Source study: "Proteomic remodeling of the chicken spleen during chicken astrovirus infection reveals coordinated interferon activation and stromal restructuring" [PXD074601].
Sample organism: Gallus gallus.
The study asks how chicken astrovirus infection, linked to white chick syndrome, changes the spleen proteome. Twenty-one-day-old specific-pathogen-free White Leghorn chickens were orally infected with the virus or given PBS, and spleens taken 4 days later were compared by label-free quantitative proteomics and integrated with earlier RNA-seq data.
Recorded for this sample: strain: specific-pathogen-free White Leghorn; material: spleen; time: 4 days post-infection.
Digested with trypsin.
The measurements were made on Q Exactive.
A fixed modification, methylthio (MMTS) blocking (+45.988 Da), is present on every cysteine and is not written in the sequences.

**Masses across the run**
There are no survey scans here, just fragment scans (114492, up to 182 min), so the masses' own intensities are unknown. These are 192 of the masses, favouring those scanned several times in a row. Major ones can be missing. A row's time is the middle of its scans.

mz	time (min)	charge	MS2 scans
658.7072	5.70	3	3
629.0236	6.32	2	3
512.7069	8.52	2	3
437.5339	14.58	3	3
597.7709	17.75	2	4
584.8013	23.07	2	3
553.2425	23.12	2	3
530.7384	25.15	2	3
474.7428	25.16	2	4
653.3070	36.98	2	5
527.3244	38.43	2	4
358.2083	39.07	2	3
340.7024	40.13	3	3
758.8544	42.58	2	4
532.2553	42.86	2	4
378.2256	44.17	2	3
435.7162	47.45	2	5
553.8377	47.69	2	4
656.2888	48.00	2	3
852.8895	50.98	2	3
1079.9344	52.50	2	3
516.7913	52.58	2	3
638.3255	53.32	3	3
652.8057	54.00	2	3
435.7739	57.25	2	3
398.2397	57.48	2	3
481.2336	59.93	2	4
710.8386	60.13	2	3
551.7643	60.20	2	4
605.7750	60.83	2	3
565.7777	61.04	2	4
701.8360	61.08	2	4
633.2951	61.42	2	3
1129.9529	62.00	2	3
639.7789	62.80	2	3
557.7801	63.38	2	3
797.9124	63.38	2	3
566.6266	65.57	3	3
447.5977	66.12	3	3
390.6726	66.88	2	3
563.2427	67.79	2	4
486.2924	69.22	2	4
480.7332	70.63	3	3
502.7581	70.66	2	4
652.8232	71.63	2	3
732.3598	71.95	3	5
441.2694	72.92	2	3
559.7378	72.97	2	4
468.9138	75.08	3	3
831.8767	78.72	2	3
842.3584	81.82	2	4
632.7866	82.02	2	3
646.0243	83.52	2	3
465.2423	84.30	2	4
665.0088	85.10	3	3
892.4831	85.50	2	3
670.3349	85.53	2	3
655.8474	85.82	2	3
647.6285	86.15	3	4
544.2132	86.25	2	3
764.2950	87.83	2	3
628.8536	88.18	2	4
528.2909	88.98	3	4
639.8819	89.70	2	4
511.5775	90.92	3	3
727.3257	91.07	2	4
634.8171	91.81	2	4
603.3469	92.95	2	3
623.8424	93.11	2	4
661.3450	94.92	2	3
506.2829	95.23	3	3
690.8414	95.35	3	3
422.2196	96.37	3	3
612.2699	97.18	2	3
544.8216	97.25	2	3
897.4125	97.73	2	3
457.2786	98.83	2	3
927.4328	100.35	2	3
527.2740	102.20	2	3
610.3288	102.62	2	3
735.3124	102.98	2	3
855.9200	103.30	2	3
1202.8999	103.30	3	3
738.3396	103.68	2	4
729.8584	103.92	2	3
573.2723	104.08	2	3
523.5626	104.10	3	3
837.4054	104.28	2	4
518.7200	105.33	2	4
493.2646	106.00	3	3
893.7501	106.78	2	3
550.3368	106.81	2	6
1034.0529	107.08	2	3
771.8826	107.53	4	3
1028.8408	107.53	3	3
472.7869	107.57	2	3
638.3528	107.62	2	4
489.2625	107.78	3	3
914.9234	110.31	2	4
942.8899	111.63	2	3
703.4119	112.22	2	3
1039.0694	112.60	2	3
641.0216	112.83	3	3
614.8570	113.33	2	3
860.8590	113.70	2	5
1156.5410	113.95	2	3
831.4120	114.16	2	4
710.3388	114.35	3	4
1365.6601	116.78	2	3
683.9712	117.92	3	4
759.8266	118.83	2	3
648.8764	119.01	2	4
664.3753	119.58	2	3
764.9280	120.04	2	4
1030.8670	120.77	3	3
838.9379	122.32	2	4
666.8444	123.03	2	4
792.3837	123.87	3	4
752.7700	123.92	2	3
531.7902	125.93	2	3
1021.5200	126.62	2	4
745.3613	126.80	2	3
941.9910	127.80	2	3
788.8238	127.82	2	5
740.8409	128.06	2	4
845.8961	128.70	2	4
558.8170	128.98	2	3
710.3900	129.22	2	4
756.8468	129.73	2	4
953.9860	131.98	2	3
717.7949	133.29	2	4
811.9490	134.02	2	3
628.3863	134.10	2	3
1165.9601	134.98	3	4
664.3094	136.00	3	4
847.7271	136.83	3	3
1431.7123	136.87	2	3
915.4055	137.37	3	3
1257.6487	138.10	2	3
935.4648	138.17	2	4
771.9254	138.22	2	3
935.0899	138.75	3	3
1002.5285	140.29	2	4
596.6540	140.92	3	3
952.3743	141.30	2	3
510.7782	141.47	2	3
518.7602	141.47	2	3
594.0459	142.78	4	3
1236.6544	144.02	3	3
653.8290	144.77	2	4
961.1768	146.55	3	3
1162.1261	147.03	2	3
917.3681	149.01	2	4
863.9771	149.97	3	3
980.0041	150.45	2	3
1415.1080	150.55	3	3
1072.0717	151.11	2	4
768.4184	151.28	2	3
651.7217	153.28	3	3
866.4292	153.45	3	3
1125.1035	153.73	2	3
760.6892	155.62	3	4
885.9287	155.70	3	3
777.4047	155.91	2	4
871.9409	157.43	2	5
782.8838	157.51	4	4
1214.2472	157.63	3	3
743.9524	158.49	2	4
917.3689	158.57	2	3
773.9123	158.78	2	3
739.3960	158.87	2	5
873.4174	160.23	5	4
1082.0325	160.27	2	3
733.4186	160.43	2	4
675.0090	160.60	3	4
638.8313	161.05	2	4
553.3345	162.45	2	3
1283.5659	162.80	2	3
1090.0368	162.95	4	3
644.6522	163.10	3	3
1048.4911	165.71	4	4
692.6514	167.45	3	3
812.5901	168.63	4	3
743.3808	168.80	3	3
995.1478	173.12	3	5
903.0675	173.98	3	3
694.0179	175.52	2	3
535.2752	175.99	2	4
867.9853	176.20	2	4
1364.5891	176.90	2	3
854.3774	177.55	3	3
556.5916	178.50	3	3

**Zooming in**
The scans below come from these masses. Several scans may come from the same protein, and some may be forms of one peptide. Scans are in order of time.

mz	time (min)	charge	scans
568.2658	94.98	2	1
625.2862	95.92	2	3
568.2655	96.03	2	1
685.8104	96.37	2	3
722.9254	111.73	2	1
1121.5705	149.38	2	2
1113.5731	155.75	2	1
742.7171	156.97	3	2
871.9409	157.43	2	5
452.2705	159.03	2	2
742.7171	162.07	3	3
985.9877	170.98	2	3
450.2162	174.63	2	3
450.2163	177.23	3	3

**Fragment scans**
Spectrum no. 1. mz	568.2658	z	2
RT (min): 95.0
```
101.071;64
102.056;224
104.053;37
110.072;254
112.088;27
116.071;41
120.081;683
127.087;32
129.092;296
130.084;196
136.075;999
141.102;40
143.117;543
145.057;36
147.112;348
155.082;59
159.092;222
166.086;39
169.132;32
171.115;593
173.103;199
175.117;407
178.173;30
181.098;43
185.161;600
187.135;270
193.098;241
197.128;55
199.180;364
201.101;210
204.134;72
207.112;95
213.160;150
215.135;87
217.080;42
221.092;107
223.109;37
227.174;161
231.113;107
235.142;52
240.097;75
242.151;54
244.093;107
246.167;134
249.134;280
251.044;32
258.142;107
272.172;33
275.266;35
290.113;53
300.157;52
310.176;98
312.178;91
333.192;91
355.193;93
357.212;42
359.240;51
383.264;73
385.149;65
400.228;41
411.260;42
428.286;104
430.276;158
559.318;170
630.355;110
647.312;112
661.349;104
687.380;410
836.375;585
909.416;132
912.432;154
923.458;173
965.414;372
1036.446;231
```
First choice: VAECGAEALAR (very high, 99%)
Source protein: Hemoglobin subunit beta (HBB, P02112) (or a close relative)
Fragment matches:
ion	m/z
Imm-E	102.056
Imm-R-NH3	112.088
a2	143.117
b2	171.115
y1	175.117
b3	300.157
y3	359.240
y4	430.276
y5	559.318
y6	630.355
y7	687.380
y8	836.375
y9	965.414
y10	1036.446

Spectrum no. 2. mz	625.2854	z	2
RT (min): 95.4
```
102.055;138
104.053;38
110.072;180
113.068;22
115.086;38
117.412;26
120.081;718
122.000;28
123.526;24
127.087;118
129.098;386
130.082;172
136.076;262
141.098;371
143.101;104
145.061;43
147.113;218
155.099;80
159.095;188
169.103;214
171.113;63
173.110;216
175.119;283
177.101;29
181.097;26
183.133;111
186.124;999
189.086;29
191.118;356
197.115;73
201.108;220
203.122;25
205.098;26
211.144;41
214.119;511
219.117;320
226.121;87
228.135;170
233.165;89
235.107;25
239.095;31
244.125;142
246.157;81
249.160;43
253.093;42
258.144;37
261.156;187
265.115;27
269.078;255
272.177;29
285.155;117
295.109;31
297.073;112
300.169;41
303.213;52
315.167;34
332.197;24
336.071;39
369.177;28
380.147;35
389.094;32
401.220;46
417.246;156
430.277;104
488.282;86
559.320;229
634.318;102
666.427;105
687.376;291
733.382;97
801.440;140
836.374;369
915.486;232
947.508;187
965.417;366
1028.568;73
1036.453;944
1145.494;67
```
Compared with scan 1, this peptide measures about 114.04 Da heavier. Shared peaks include that scan's y1, y4, y5, y7, y8, y9 and y10. Moved by the same mass: scan 1's b2 to 285.155 (b3 here).
First choice: NVAECGAEALAR (very high, 99%)
Source protein: Hemoglobin subunit beta (HBB, P02112) (or a close relative)
Fragment matches:
ion	m/z
Imm-E	102.055
y1	175.119
a2	186.124
b2	214.119
y2	246.157
b3	285.155
internal ECG	336.071
y4	430.277
y5	559.320
y7	687.376
y8	836.374
y9	965.417
y10	1036.453

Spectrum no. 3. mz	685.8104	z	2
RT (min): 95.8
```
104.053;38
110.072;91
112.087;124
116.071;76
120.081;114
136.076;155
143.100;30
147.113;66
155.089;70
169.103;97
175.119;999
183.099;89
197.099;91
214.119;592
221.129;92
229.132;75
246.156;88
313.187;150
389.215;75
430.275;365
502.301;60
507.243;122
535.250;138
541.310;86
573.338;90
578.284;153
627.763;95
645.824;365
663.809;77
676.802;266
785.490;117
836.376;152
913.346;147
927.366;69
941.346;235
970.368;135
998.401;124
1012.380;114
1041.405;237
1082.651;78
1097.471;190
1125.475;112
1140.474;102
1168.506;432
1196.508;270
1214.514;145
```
Compared with scan 2, the neutral mass is about 121.05 Da heavier. The peaks in common include scan 2's y1, y2, y4 and y8.
First choice: VNVAECGAEALAR with a sodium ion in place of a proton (+21.982 Da) (unlocalised) (high, 90%)
Source protein: Hemoglobin subunit beta (HBB, P02112) (or a close relative)
Fragment matches:
ion	m/z
Imm-R-NH3	112.087
y1	175.119
b2	214.119
y2-NH3	229.132
y2	246.156
b3	313.187
y4	430.275
b5	535.250
y5-H2O	541.310
y12-NH3^2	627.763
parent-H2O^2	676.802
y8	836.376
b9	941.346
y9-NH3	970.368
b10	1012.380
y10-NH3	1041.405
a11	1097.471
b11	1125.475
y11-NH3	1140.474
a12	1168.506
b12	1196.508

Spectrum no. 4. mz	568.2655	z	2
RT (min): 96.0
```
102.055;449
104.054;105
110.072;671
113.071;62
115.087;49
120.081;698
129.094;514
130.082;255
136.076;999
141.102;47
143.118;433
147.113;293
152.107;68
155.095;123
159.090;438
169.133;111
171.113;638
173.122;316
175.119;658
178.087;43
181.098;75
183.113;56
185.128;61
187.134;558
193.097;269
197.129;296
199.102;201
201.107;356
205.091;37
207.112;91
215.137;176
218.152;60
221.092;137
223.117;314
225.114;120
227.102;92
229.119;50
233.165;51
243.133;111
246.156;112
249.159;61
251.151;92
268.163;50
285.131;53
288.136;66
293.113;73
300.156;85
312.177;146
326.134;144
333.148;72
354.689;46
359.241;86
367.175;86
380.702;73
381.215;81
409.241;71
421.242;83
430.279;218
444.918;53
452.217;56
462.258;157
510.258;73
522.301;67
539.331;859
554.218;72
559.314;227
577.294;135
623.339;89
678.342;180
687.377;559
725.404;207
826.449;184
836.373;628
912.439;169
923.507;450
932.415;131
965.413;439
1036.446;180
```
Same precursor as scan 1. The peaks in common include that scan's y1, y3, y4, y5, y7, y8, y9 and y10.
First choice: VAECGAEALAR (very high, 99%)
Source protein: Hemoglobin subunit beta (HBB, P02112) (or a close relative)
Fragment matches:
ion	m/z
Imm-E	102.055
a2	143.118
b2	171.113
y1	175.119
y2	246.156
b3	300.156
y3	359.241
y4	430.279
y5	559.314
y7	687.377
y8	836.373
y9	965.413
y10	1036.446

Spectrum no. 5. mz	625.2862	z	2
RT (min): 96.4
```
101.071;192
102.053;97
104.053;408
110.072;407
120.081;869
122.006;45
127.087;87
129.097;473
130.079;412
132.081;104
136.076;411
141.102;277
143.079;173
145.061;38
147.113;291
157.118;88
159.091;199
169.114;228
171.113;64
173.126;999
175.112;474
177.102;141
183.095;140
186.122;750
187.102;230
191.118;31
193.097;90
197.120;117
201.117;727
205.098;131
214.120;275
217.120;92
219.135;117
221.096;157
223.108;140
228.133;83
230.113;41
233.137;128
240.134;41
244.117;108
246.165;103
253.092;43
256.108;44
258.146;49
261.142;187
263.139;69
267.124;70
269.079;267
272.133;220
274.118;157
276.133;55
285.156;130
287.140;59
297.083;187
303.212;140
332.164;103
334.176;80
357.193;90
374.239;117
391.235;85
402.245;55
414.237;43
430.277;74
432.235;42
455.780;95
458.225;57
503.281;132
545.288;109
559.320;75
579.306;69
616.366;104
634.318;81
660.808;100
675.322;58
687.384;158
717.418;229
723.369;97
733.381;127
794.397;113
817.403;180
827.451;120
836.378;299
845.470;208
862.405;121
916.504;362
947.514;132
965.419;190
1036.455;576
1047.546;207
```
Same precursor as scan 2. Shared peaks include that scan's b2, b3, y4, y5, y7, y8, y9 and y10.
First choice: NVAECGAEALAR (high, 85%)
Source protein: Hemoglobin subunit beta (HBB, P02112) (or a close relative)
Fragment matches:
ion	m/z
a2	186.122
b2	214.120
b3	285.156
y4	430.277
y5	559.320
y7	687.384
y8	836.378
y9	965.419
y10	1036.455

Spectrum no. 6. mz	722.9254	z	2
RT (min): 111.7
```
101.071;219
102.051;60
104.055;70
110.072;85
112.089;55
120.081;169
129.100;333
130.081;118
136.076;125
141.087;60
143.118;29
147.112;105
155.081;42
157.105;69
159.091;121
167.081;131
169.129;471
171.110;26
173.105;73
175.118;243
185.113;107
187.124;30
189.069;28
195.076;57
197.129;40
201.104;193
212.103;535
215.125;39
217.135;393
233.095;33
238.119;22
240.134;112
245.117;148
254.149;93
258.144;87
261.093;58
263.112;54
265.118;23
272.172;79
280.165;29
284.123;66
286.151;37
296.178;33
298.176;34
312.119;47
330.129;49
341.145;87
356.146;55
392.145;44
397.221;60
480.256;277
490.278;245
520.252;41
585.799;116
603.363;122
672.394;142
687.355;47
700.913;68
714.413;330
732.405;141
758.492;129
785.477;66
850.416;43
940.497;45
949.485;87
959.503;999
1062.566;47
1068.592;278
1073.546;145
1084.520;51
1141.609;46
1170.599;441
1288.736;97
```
First choice: RLLIVYPWTQR (high, 85%)
Source protein: Hemoglobin subunit beta (HBB, P02112) (or a close relative)
Fragment matches:
ion	m/z
Imm-Q	101.071
Imm-Y	136.076
Imm-W	159.091
y1	175.118
y2-NH3	286.151
y5	687.355
parent-NH3^2	714.413
b6	758.492
y6	850.416
y7	949.485
y8	1062.566
y10	1288.736

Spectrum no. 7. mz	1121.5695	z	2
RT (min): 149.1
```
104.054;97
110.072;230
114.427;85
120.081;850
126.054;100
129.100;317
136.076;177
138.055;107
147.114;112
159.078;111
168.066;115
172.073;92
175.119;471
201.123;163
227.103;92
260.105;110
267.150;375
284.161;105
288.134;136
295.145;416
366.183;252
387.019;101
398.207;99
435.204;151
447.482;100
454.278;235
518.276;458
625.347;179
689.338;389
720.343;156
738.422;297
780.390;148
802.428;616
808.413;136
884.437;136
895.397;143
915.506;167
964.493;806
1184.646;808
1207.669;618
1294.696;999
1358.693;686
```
First choice: FFASFGNLSSPTAILGNPM(+15.99)VR (high, 90%)
Source protein: Hemoglobin subunit beta (HBB, P02112) (or a close relative)
Fragment matches:
ion	m/z
Imm-M	104.054
Imm-F	120.081
internal AS	159.078
internal GN	172.073
y1	175.119
internal LS	201.123
a2	267.150
b2	295.145
b3	366.183
b4-H2O	435.204
y4-CH4SO	454.278
y4	518.276
y6	689.338
y7-CH4SO	738.422
y7	802.428
b8	884.437
y8	915.506
y11	1184.646
y13	1358.693

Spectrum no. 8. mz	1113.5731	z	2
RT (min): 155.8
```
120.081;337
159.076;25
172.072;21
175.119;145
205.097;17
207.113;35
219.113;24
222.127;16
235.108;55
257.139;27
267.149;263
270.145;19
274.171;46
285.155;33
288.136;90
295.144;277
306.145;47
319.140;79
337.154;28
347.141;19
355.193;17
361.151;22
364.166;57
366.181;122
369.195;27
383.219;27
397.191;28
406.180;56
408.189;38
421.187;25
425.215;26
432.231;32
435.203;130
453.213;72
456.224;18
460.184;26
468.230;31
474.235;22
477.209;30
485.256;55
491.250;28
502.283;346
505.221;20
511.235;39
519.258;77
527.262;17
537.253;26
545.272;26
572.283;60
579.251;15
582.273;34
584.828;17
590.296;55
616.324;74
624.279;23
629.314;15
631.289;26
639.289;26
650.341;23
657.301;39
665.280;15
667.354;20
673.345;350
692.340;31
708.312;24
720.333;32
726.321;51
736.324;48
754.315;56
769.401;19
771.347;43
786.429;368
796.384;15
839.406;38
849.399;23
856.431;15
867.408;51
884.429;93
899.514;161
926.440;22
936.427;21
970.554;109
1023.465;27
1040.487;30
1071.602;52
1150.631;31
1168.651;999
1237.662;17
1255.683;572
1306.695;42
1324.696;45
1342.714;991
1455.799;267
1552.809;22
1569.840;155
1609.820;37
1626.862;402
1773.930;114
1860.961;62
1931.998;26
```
Compared with scan 7, this peptide measures about 15.99 Da lighter. Recurring here: that scan's b2, b3, b8 and y1. Shifted by that mass: scan 7's y4 to 502.283, y6 to 673.345, y7 to 786.429, y8 to 899.514, y11 to 1168.651.
First choice: FFASFGNLSSPTAILGNPMVR (very high, 99%)
Source protein: Hemoglobin subunit beta (HBB, P02112) (or a close relative)
Fragment matches:
ion	m/z
Imm-F	120.081
internal AS	159.076
internal GN	172.072
y1	175.119
internal FG	205.097
internal SF-CO	207.113
internal FA	219.113
internal SF	235.108
a2	267.149
internal PTA	270.145
internal GNL	285.155
internal FAS-H2O	288.136
b2	295.144
internal FAS	306.145
internal FGN	319.140
b3	366.181
a4	425.215
b4-H2O	435.203
b4	453.213
y4-NH3	485.256
y4	502.283
b5-H2O	582.273
y11^2	584.828
y5	616.324
b6-H2O	639.289
b6	657.301
y6	673.345
b7-NH3	754.315
y7-NH3	769.401
b7	771.347
y7	786.429
a8	856.431
b8-NH3	867.408
b8	884.429
y8	899.514
y9	970.554
b10-H2O	1040.487
y10	1071.602
y11-H2O	1150.631
y11	1168.651
y12-H2O	1237.662
y12	1255.683
y13-H2O	1324.696
y13	1342.714
y14	1455.799
y15-NH3	1552.809
y15	1569.840
y16	1626.862
y17	1773.930
y18	1860.961
y19	1931.998

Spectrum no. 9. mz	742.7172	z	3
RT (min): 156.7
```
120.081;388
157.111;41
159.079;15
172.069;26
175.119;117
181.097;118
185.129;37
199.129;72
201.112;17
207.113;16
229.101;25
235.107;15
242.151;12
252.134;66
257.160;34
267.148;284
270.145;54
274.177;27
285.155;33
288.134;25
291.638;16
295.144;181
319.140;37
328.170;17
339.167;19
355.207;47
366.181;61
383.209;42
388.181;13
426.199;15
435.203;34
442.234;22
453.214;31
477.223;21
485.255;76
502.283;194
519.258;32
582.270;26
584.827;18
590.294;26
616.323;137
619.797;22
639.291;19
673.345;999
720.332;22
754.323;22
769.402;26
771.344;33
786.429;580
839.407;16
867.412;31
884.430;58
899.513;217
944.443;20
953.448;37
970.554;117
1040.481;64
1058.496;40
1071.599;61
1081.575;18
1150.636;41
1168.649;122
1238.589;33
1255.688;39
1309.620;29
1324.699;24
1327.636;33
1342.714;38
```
The same neutral mass as scan 8, at another charge. The peaks in common include scan 8's y7, y8, y9, y10, y11, y11^2, y12 and y13.
First choice: FFASFGNLSSPTAILGNPMVR (very high, 99%)
Source protein: Hemoglobin subunit beta (HBB, P02112) (or a close relative)
Fragment matches:
ion	m/z
Imm-F	120.081
y1	175.119
internal AI	185.129
internal SF-CO	207.113
internal PM	229.101
internal SF	235.107
internal PTA-H2O	252.134
y2-NH3	257.160
a2	267.148
internal PTA	270.145
internal GNL	285.155
b2	295.144
internal FGN	319.140
internal PMV	328.170
b3	366.181
b4-H2O	435.203
b4	453.214
y4-NH3	485.255
y4	502.283
b5-H2O	582.270
y11^2	584.827
y5	616.323
b6-H2O	639.291
y6	673.345
b7-NH3	754.323
y7-NH3	769.402
b7	771.344
y7	786.429
b8-NH3	867.412
b8	884.430
y8	899.513
b9-H2O	953.448
y9	970.554
b10-H2O	1040.481
b10	1058.496
y10	1071.599
y11-H2O	1150.636
y11	1168.649
b12-H2O	1238.589
y12	1255.688
b13-H2O	1309.620
y13-H2O	1324.699
b13	1327.636
y13	1342.714

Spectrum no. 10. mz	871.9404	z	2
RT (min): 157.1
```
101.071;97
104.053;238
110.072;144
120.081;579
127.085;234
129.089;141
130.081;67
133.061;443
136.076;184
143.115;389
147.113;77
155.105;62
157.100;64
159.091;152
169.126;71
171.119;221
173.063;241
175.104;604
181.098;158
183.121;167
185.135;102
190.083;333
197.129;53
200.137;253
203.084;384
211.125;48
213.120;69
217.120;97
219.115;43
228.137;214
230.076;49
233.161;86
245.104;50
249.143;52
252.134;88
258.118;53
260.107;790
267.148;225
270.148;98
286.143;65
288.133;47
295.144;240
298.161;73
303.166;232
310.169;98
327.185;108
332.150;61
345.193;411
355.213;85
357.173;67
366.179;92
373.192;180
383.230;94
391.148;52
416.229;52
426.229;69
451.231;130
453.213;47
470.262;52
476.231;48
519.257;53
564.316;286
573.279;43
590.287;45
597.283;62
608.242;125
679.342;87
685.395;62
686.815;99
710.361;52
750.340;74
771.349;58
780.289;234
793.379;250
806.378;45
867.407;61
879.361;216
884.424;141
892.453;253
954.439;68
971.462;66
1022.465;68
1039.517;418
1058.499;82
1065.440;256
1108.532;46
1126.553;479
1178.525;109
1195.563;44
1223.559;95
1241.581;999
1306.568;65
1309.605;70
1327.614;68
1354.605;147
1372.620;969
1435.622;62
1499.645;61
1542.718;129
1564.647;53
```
Against scan 9, this peptide measures about 483.26 Da lighter. The peaks in common include that scan's b2, b3, b4, b7, b8, b10 and b13. Moved by the same mass: that scan's y5 to 133.061 (y1 here), y6 to 190.083 (y2 here), y7 to 303.166 (y3 here), y11 to 685.395 (y7 here).
First choice: FFASFGNLSSPTAILGN (very high, 99%)
Source protein: Hemoglobin subunit beta (HBB, P02112) (or a close relative)
Fragment matches:
ion	m/z
Imm-F	120.081
y1	133.061
y2	190.083
a2	267.148
y3-NH3	286.143
b2	295.144
y3	303.166
b3	366.179
internal PTAI	383.230
b4	453.213
y5-NH3	470.262
y7	685.395
b7	771.349
b8-NH3	867.407
b8	884.424
b9-NH3	954.439
b9	971.462
b10	1058.499
y12-NH3	1126.553
b13-H2O	1309.605
b13	1327.614

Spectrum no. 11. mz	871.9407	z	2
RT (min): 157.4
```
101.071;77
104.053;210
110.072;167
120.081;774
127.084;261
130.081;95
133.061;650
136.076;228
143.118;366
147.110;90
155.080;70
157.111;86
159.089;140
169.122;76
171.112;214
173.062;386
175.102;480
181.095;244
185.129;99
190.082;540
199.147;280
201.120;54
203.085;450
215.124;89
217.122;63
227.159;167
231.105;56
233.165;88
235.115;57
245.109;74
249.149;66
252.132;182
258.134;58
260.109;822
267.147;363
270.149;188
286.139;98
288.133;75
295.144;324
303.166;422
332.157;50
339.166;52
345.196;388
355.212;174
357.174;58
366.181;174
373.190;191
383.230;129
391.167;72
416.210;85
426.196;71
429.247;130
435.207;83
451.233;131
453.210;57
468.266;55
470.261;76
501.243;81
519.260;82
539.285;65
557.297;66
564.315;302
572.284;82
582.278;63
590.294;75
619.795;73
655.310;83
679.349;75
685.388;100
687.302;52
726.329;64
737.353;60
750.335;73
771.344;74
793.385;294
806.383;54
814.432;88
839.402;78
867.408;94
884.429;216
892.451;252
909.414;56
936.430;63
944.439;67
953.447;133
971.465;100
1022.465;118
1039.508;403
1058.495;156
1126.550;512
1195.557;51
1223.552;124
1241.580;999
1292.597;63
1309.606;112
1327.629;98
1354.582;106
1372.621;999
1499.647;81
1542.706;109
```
Same precursor as scan 10 and at about the same time. The peaks in common include scan 10's b8, b9, b10, b13, y1, y2, y3 and y7.
First choice: FFASFGNLSSPTAILGN (very high, 99%)
Source protein: Hemoglobin subunit beta (HBB, P02112) (or a close relative)
Fragment matches:
ion	m/z
Imm-F	120.081
y1	133.061
y2	190.082
a2	267.147
y3-NH3	286.139
b2	295.144
y3	303.166
internal SPTA	357.174
b3	366.181
internal PTAI	383.230
b4-H2O	435.207
b4	453.210
y5-NH3	470.261
y7	685.388
b7	771.344
b8-NH3	867.408
b8	884.429
b9-H2O	953.447
b9	971.465
b10	1058.495
b13	1327.629

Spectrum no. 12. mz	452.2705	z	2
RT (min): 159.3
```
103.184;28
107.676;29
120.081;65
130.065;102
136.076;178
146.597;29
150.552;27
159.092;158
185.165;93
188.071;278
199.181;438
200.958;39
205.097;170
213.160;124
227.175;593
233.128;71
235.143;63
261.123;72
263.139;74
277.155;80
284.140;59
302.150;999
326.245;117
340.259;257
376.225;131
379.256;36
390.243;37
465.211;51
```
First choice: LLIVYPW (very high, 98%)
Source protein: Hemoglobin subunit beta (HBB, P02112) (or a close relative)
Fragment matches:
ion	m/z
Imm-Y	136.076
Imm-W	159.092
internal IV-CO	185.165
a2	199.181
y1	205.097
internal IV	213.160
b2	227.175
internal YP-CO	233.128
internal VY-CO	235.143
internal YP	261.123
internal VY	263.139
y2-H2O	284.140
y2	302.150
internal LIV	326.245
b3	340.259
internal IVY	376.225
y3	465.211

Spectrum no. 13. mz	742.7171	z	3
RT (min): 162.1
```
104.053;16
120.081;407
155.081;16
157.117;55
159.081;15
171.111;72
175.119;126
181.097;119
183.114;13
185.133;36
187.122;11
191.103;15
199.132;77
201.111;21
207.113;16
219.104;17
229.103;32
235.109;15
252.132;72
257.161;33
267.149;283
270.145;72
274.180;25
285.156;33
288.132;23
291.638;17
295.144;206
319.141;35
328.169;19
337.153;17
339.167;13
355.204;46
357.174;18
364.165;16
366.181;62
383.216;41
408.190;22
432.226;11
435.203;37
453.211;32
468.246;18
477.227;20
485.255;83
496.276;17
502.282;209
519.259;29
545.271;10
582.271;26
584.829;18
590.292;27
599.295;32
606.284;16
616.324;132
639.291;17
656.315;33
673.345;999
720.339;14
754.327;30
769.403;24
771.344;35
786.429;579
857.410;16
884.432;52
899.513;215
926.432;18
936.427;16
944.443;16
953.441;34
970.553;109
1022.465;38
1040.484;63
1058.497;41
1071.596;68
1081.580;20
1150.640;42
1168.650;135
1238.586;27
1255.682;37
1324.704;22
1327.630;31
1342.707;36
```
The same precursor as scan 9, but 5 min later. Recurring here: that scan's y7, y8, y9, y10, y11, y11^2, y12 and y13.
First choice: FFASFGNLSSPTAILGNPMVR (very high, 99%)
Source protein: Hemoglobin subunit beta (HBB, P02112) (or a close relative)
Fragment matches:
ion	m/z
Imm-M	104.053
Imm-F	120.081
internal LG	171.111
y1	175.119
internal SF-CO	207.113
internal PM	229.103
internal SF	235.109
internal PTA-H2O	252.132
y2-NH3	257.161
a2	267.149
internal PTA	270.145
internal GNL	285.156
b2	295.144
internal FGN	319.141
internal PMV	328.169
internal SPTA	357.174
b3	366.181
internal FGNL	432.226
b4-H2O	435.203
b4	453.211
y4-NH3	485.255
y4	502.282
b5-H2O	582.271
y11^2	584.829
y5-NH3	599.295
y5	616.324
b6-H2O	639.291
y6-NH3	656.315
y6	673.345
b7-NH3	754.327
y7-NH3	769.403
b7	771.344
y7	786.429
b8	884.432
y8	899.513
y9	970.553
b10-H2O	1040.484
b10	1058.497
y10	1071.596
y11-H2O	1150.640
y11	1168.650
b12-H2O	1238.586
y12	1255.682
y13-H2O	1324.704
b13	1327.630
y13	1342.707

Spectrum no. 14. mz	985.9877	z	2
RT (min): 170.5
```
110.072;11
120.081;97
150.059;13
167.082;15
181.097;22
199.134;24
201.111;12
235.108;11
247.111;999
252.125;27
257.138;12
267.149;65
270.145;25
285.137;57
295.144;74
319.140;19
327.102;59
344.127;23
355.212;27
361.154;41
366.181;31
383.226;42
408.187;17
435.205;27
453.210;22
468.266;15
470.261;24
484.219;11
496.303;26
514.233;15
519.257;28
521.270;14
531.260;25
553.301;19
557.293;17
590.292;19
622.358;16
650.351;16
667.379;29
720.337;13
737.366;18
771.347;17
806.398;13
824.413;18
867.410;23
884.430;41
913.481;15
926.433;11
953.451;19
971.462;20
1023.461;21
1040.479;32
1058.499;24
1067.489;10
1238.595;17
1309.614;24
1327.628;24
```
Compared with scan 11, this peptide measures about 228.09 Da heavier. Shared peaks include that scan's b2, b3, b4, b7, b8, b9, b10 and b13. Moved by the same mass: scan 11's y1 to 361.154 (y3 here), y3 to 531.260 (y5 here), y7 to 913.481 (y9 here).
First choice: FFASFGNLSSPTAILGNPM (very high, 99%)
Source protein: Hemoglobin subunit beta (HBB, P02112) (or a close relative)
Fragment matches:
ion	m/z
Imm-F	120.081
y1	150.059
internal SF	235.108
y2	247.111
a2	267.149
internal PTA	270.145
b2	295.144
internal FGN	319.140
y3-NH3	344.127
y3	361.154
b3	366.181
internal PTAI	383.226
b4-H2O	435.205
b4	453.210
y5-NH3	514.233
y5	531.260
b7	771.347
b8-NH3	867.410
b8	884.430
y9	913.481
b9-H2O	953.451
b9	971.462
b10-H2O	1040.479
b10	1058.499
b12-H2O	1238.595
b13-H2O	1309.614
b13	1327.628

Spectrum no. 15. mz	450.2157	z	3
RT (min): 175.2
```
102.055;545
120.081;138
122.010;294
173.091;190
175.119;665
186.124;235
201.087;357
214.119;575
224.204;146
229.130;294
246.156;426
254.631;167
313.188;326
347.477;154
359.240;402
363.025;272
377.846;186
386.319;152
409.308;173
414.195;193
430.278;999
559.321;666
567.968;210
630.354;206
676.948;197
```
Compared with scan 3, this peptide measures about 21.98 Da lighter. Recurring here: scan 3's b2, b3, y1, y2 and y4.
First choice: VNVAECGAEALAR (very high, 99%)
Source protein: Hemoglobin subunit beta (HBB, P02112) (or a close relative)
Fragment matches:
ion	m/z
Imm-E	102.055
internal AE-CO	173.091
y1	175.119
a2	186.124
internal AE	201.087
b2	214.119
y2-NH3	229.130
y2	246.156
b3	313.188
y3	359.240
y4	430.278
y5	559.321
y6	630.354

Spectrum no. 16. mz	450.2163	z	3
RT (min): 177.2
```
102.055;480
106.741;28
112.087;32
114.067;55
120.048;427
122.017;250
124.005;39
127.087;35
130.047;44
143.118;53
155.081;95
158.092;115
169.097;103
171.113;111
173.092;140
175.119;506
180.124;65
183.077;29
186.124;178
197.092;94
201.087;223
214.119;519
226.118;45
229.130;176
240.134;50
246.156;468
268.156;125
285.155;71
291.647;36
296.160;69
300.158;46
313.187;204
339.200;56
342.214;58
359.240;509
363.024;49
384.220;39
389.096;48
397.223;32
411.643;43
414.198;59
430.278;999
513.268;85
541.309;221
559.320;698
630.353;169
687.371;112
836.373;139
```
The same precursor as scan 15, but 2 min later. The peaks in common include scan 15's b2, b3, y1, y2, y3, y4, y5 and y6.
First choice: VNVAECGAEALAR (very high, 99%)
Source protein: Hemoglobin subunit beta (HBB, P02112) (or a close relative)
Fragment matches:
ion	m/z
Imm-E	102.055
Imm-R-NH3	112.087
internal VA-CO	143.118
y1-NH3	158.092
internal VA	171.113
internal AE-CO	173.092
y1	175.119
y3^2	180.124
internal AE-H2O	183.077
a2	186.124
b2-NH3	197.092
internal AE	201.087
b2	214.119
y2-NH3	229.130
y2	246.156
internal NVA	285.155
b3-NH3	296.160
internal VAE	300.158
b3	313.187
y3-NH3	342.214
y3	359.240
b4	384.220
internal NVAE	414.198
y4	430.278
b5	513.268
y5-H2O	541.309
y5	559.320
y6	630.353
y7	687.371
y8	836.373

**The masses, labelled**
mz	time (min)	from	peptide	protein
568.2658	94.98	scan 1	VAECGAEALAR	HBB (or a close relative)
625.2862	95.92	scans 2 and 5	NVAECGAEALAR	HBB (or a close relative)
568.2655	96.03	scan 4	VAECGAEALAR	HBB (or a close relative)
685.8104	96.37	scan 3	VNVAECGAEALAR with a sodium ion in place of a proton (+21.982 Da); the site is not settled	HBB (or a close relative)
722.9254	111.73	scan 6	RLLIVYPWTQR	HBB (or a close relative)
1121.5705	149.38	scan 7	FFASFGNLSSPTAILGNPM(+15.99)VR	HBB (or a close relative)
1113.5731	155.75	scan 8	FFASFGNLSSPTAILGNPMVR	HBB (or a close relative)
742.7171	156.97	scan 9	FFASFGNLSSPTAILGNPMVR	HBB (or a close relative)
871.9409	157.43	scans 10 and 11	FFASFGNLSSPTAILGN	HBB (or a close relative)
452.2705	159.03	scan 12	LLIVYPW	HBB (or a close relative)
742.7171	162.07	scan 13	FFASFGNLSSPTAILGNPMVR	HBB (or a close relative)
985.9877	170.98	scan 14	FFASFGNLSSPTAILGNPM	HBB (or a close relative)
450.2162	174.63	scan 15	VNVAECGAEALAR	HBB (or a close relative)
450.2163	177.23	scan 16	VNVAECGAEALAR	HBB (or a close relative)

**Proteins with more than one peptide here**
- Scans 1, 2, 3, 4, 5, 6, 7, 8, 9, 10, 11, 12, 13, 14, 15 and 16: 8 peptides of Hemoglobin subunit beta (HBB, P02112). These scans cover residues 19-62 of its 147 residues. 2 of the peptides could also come from a close relative.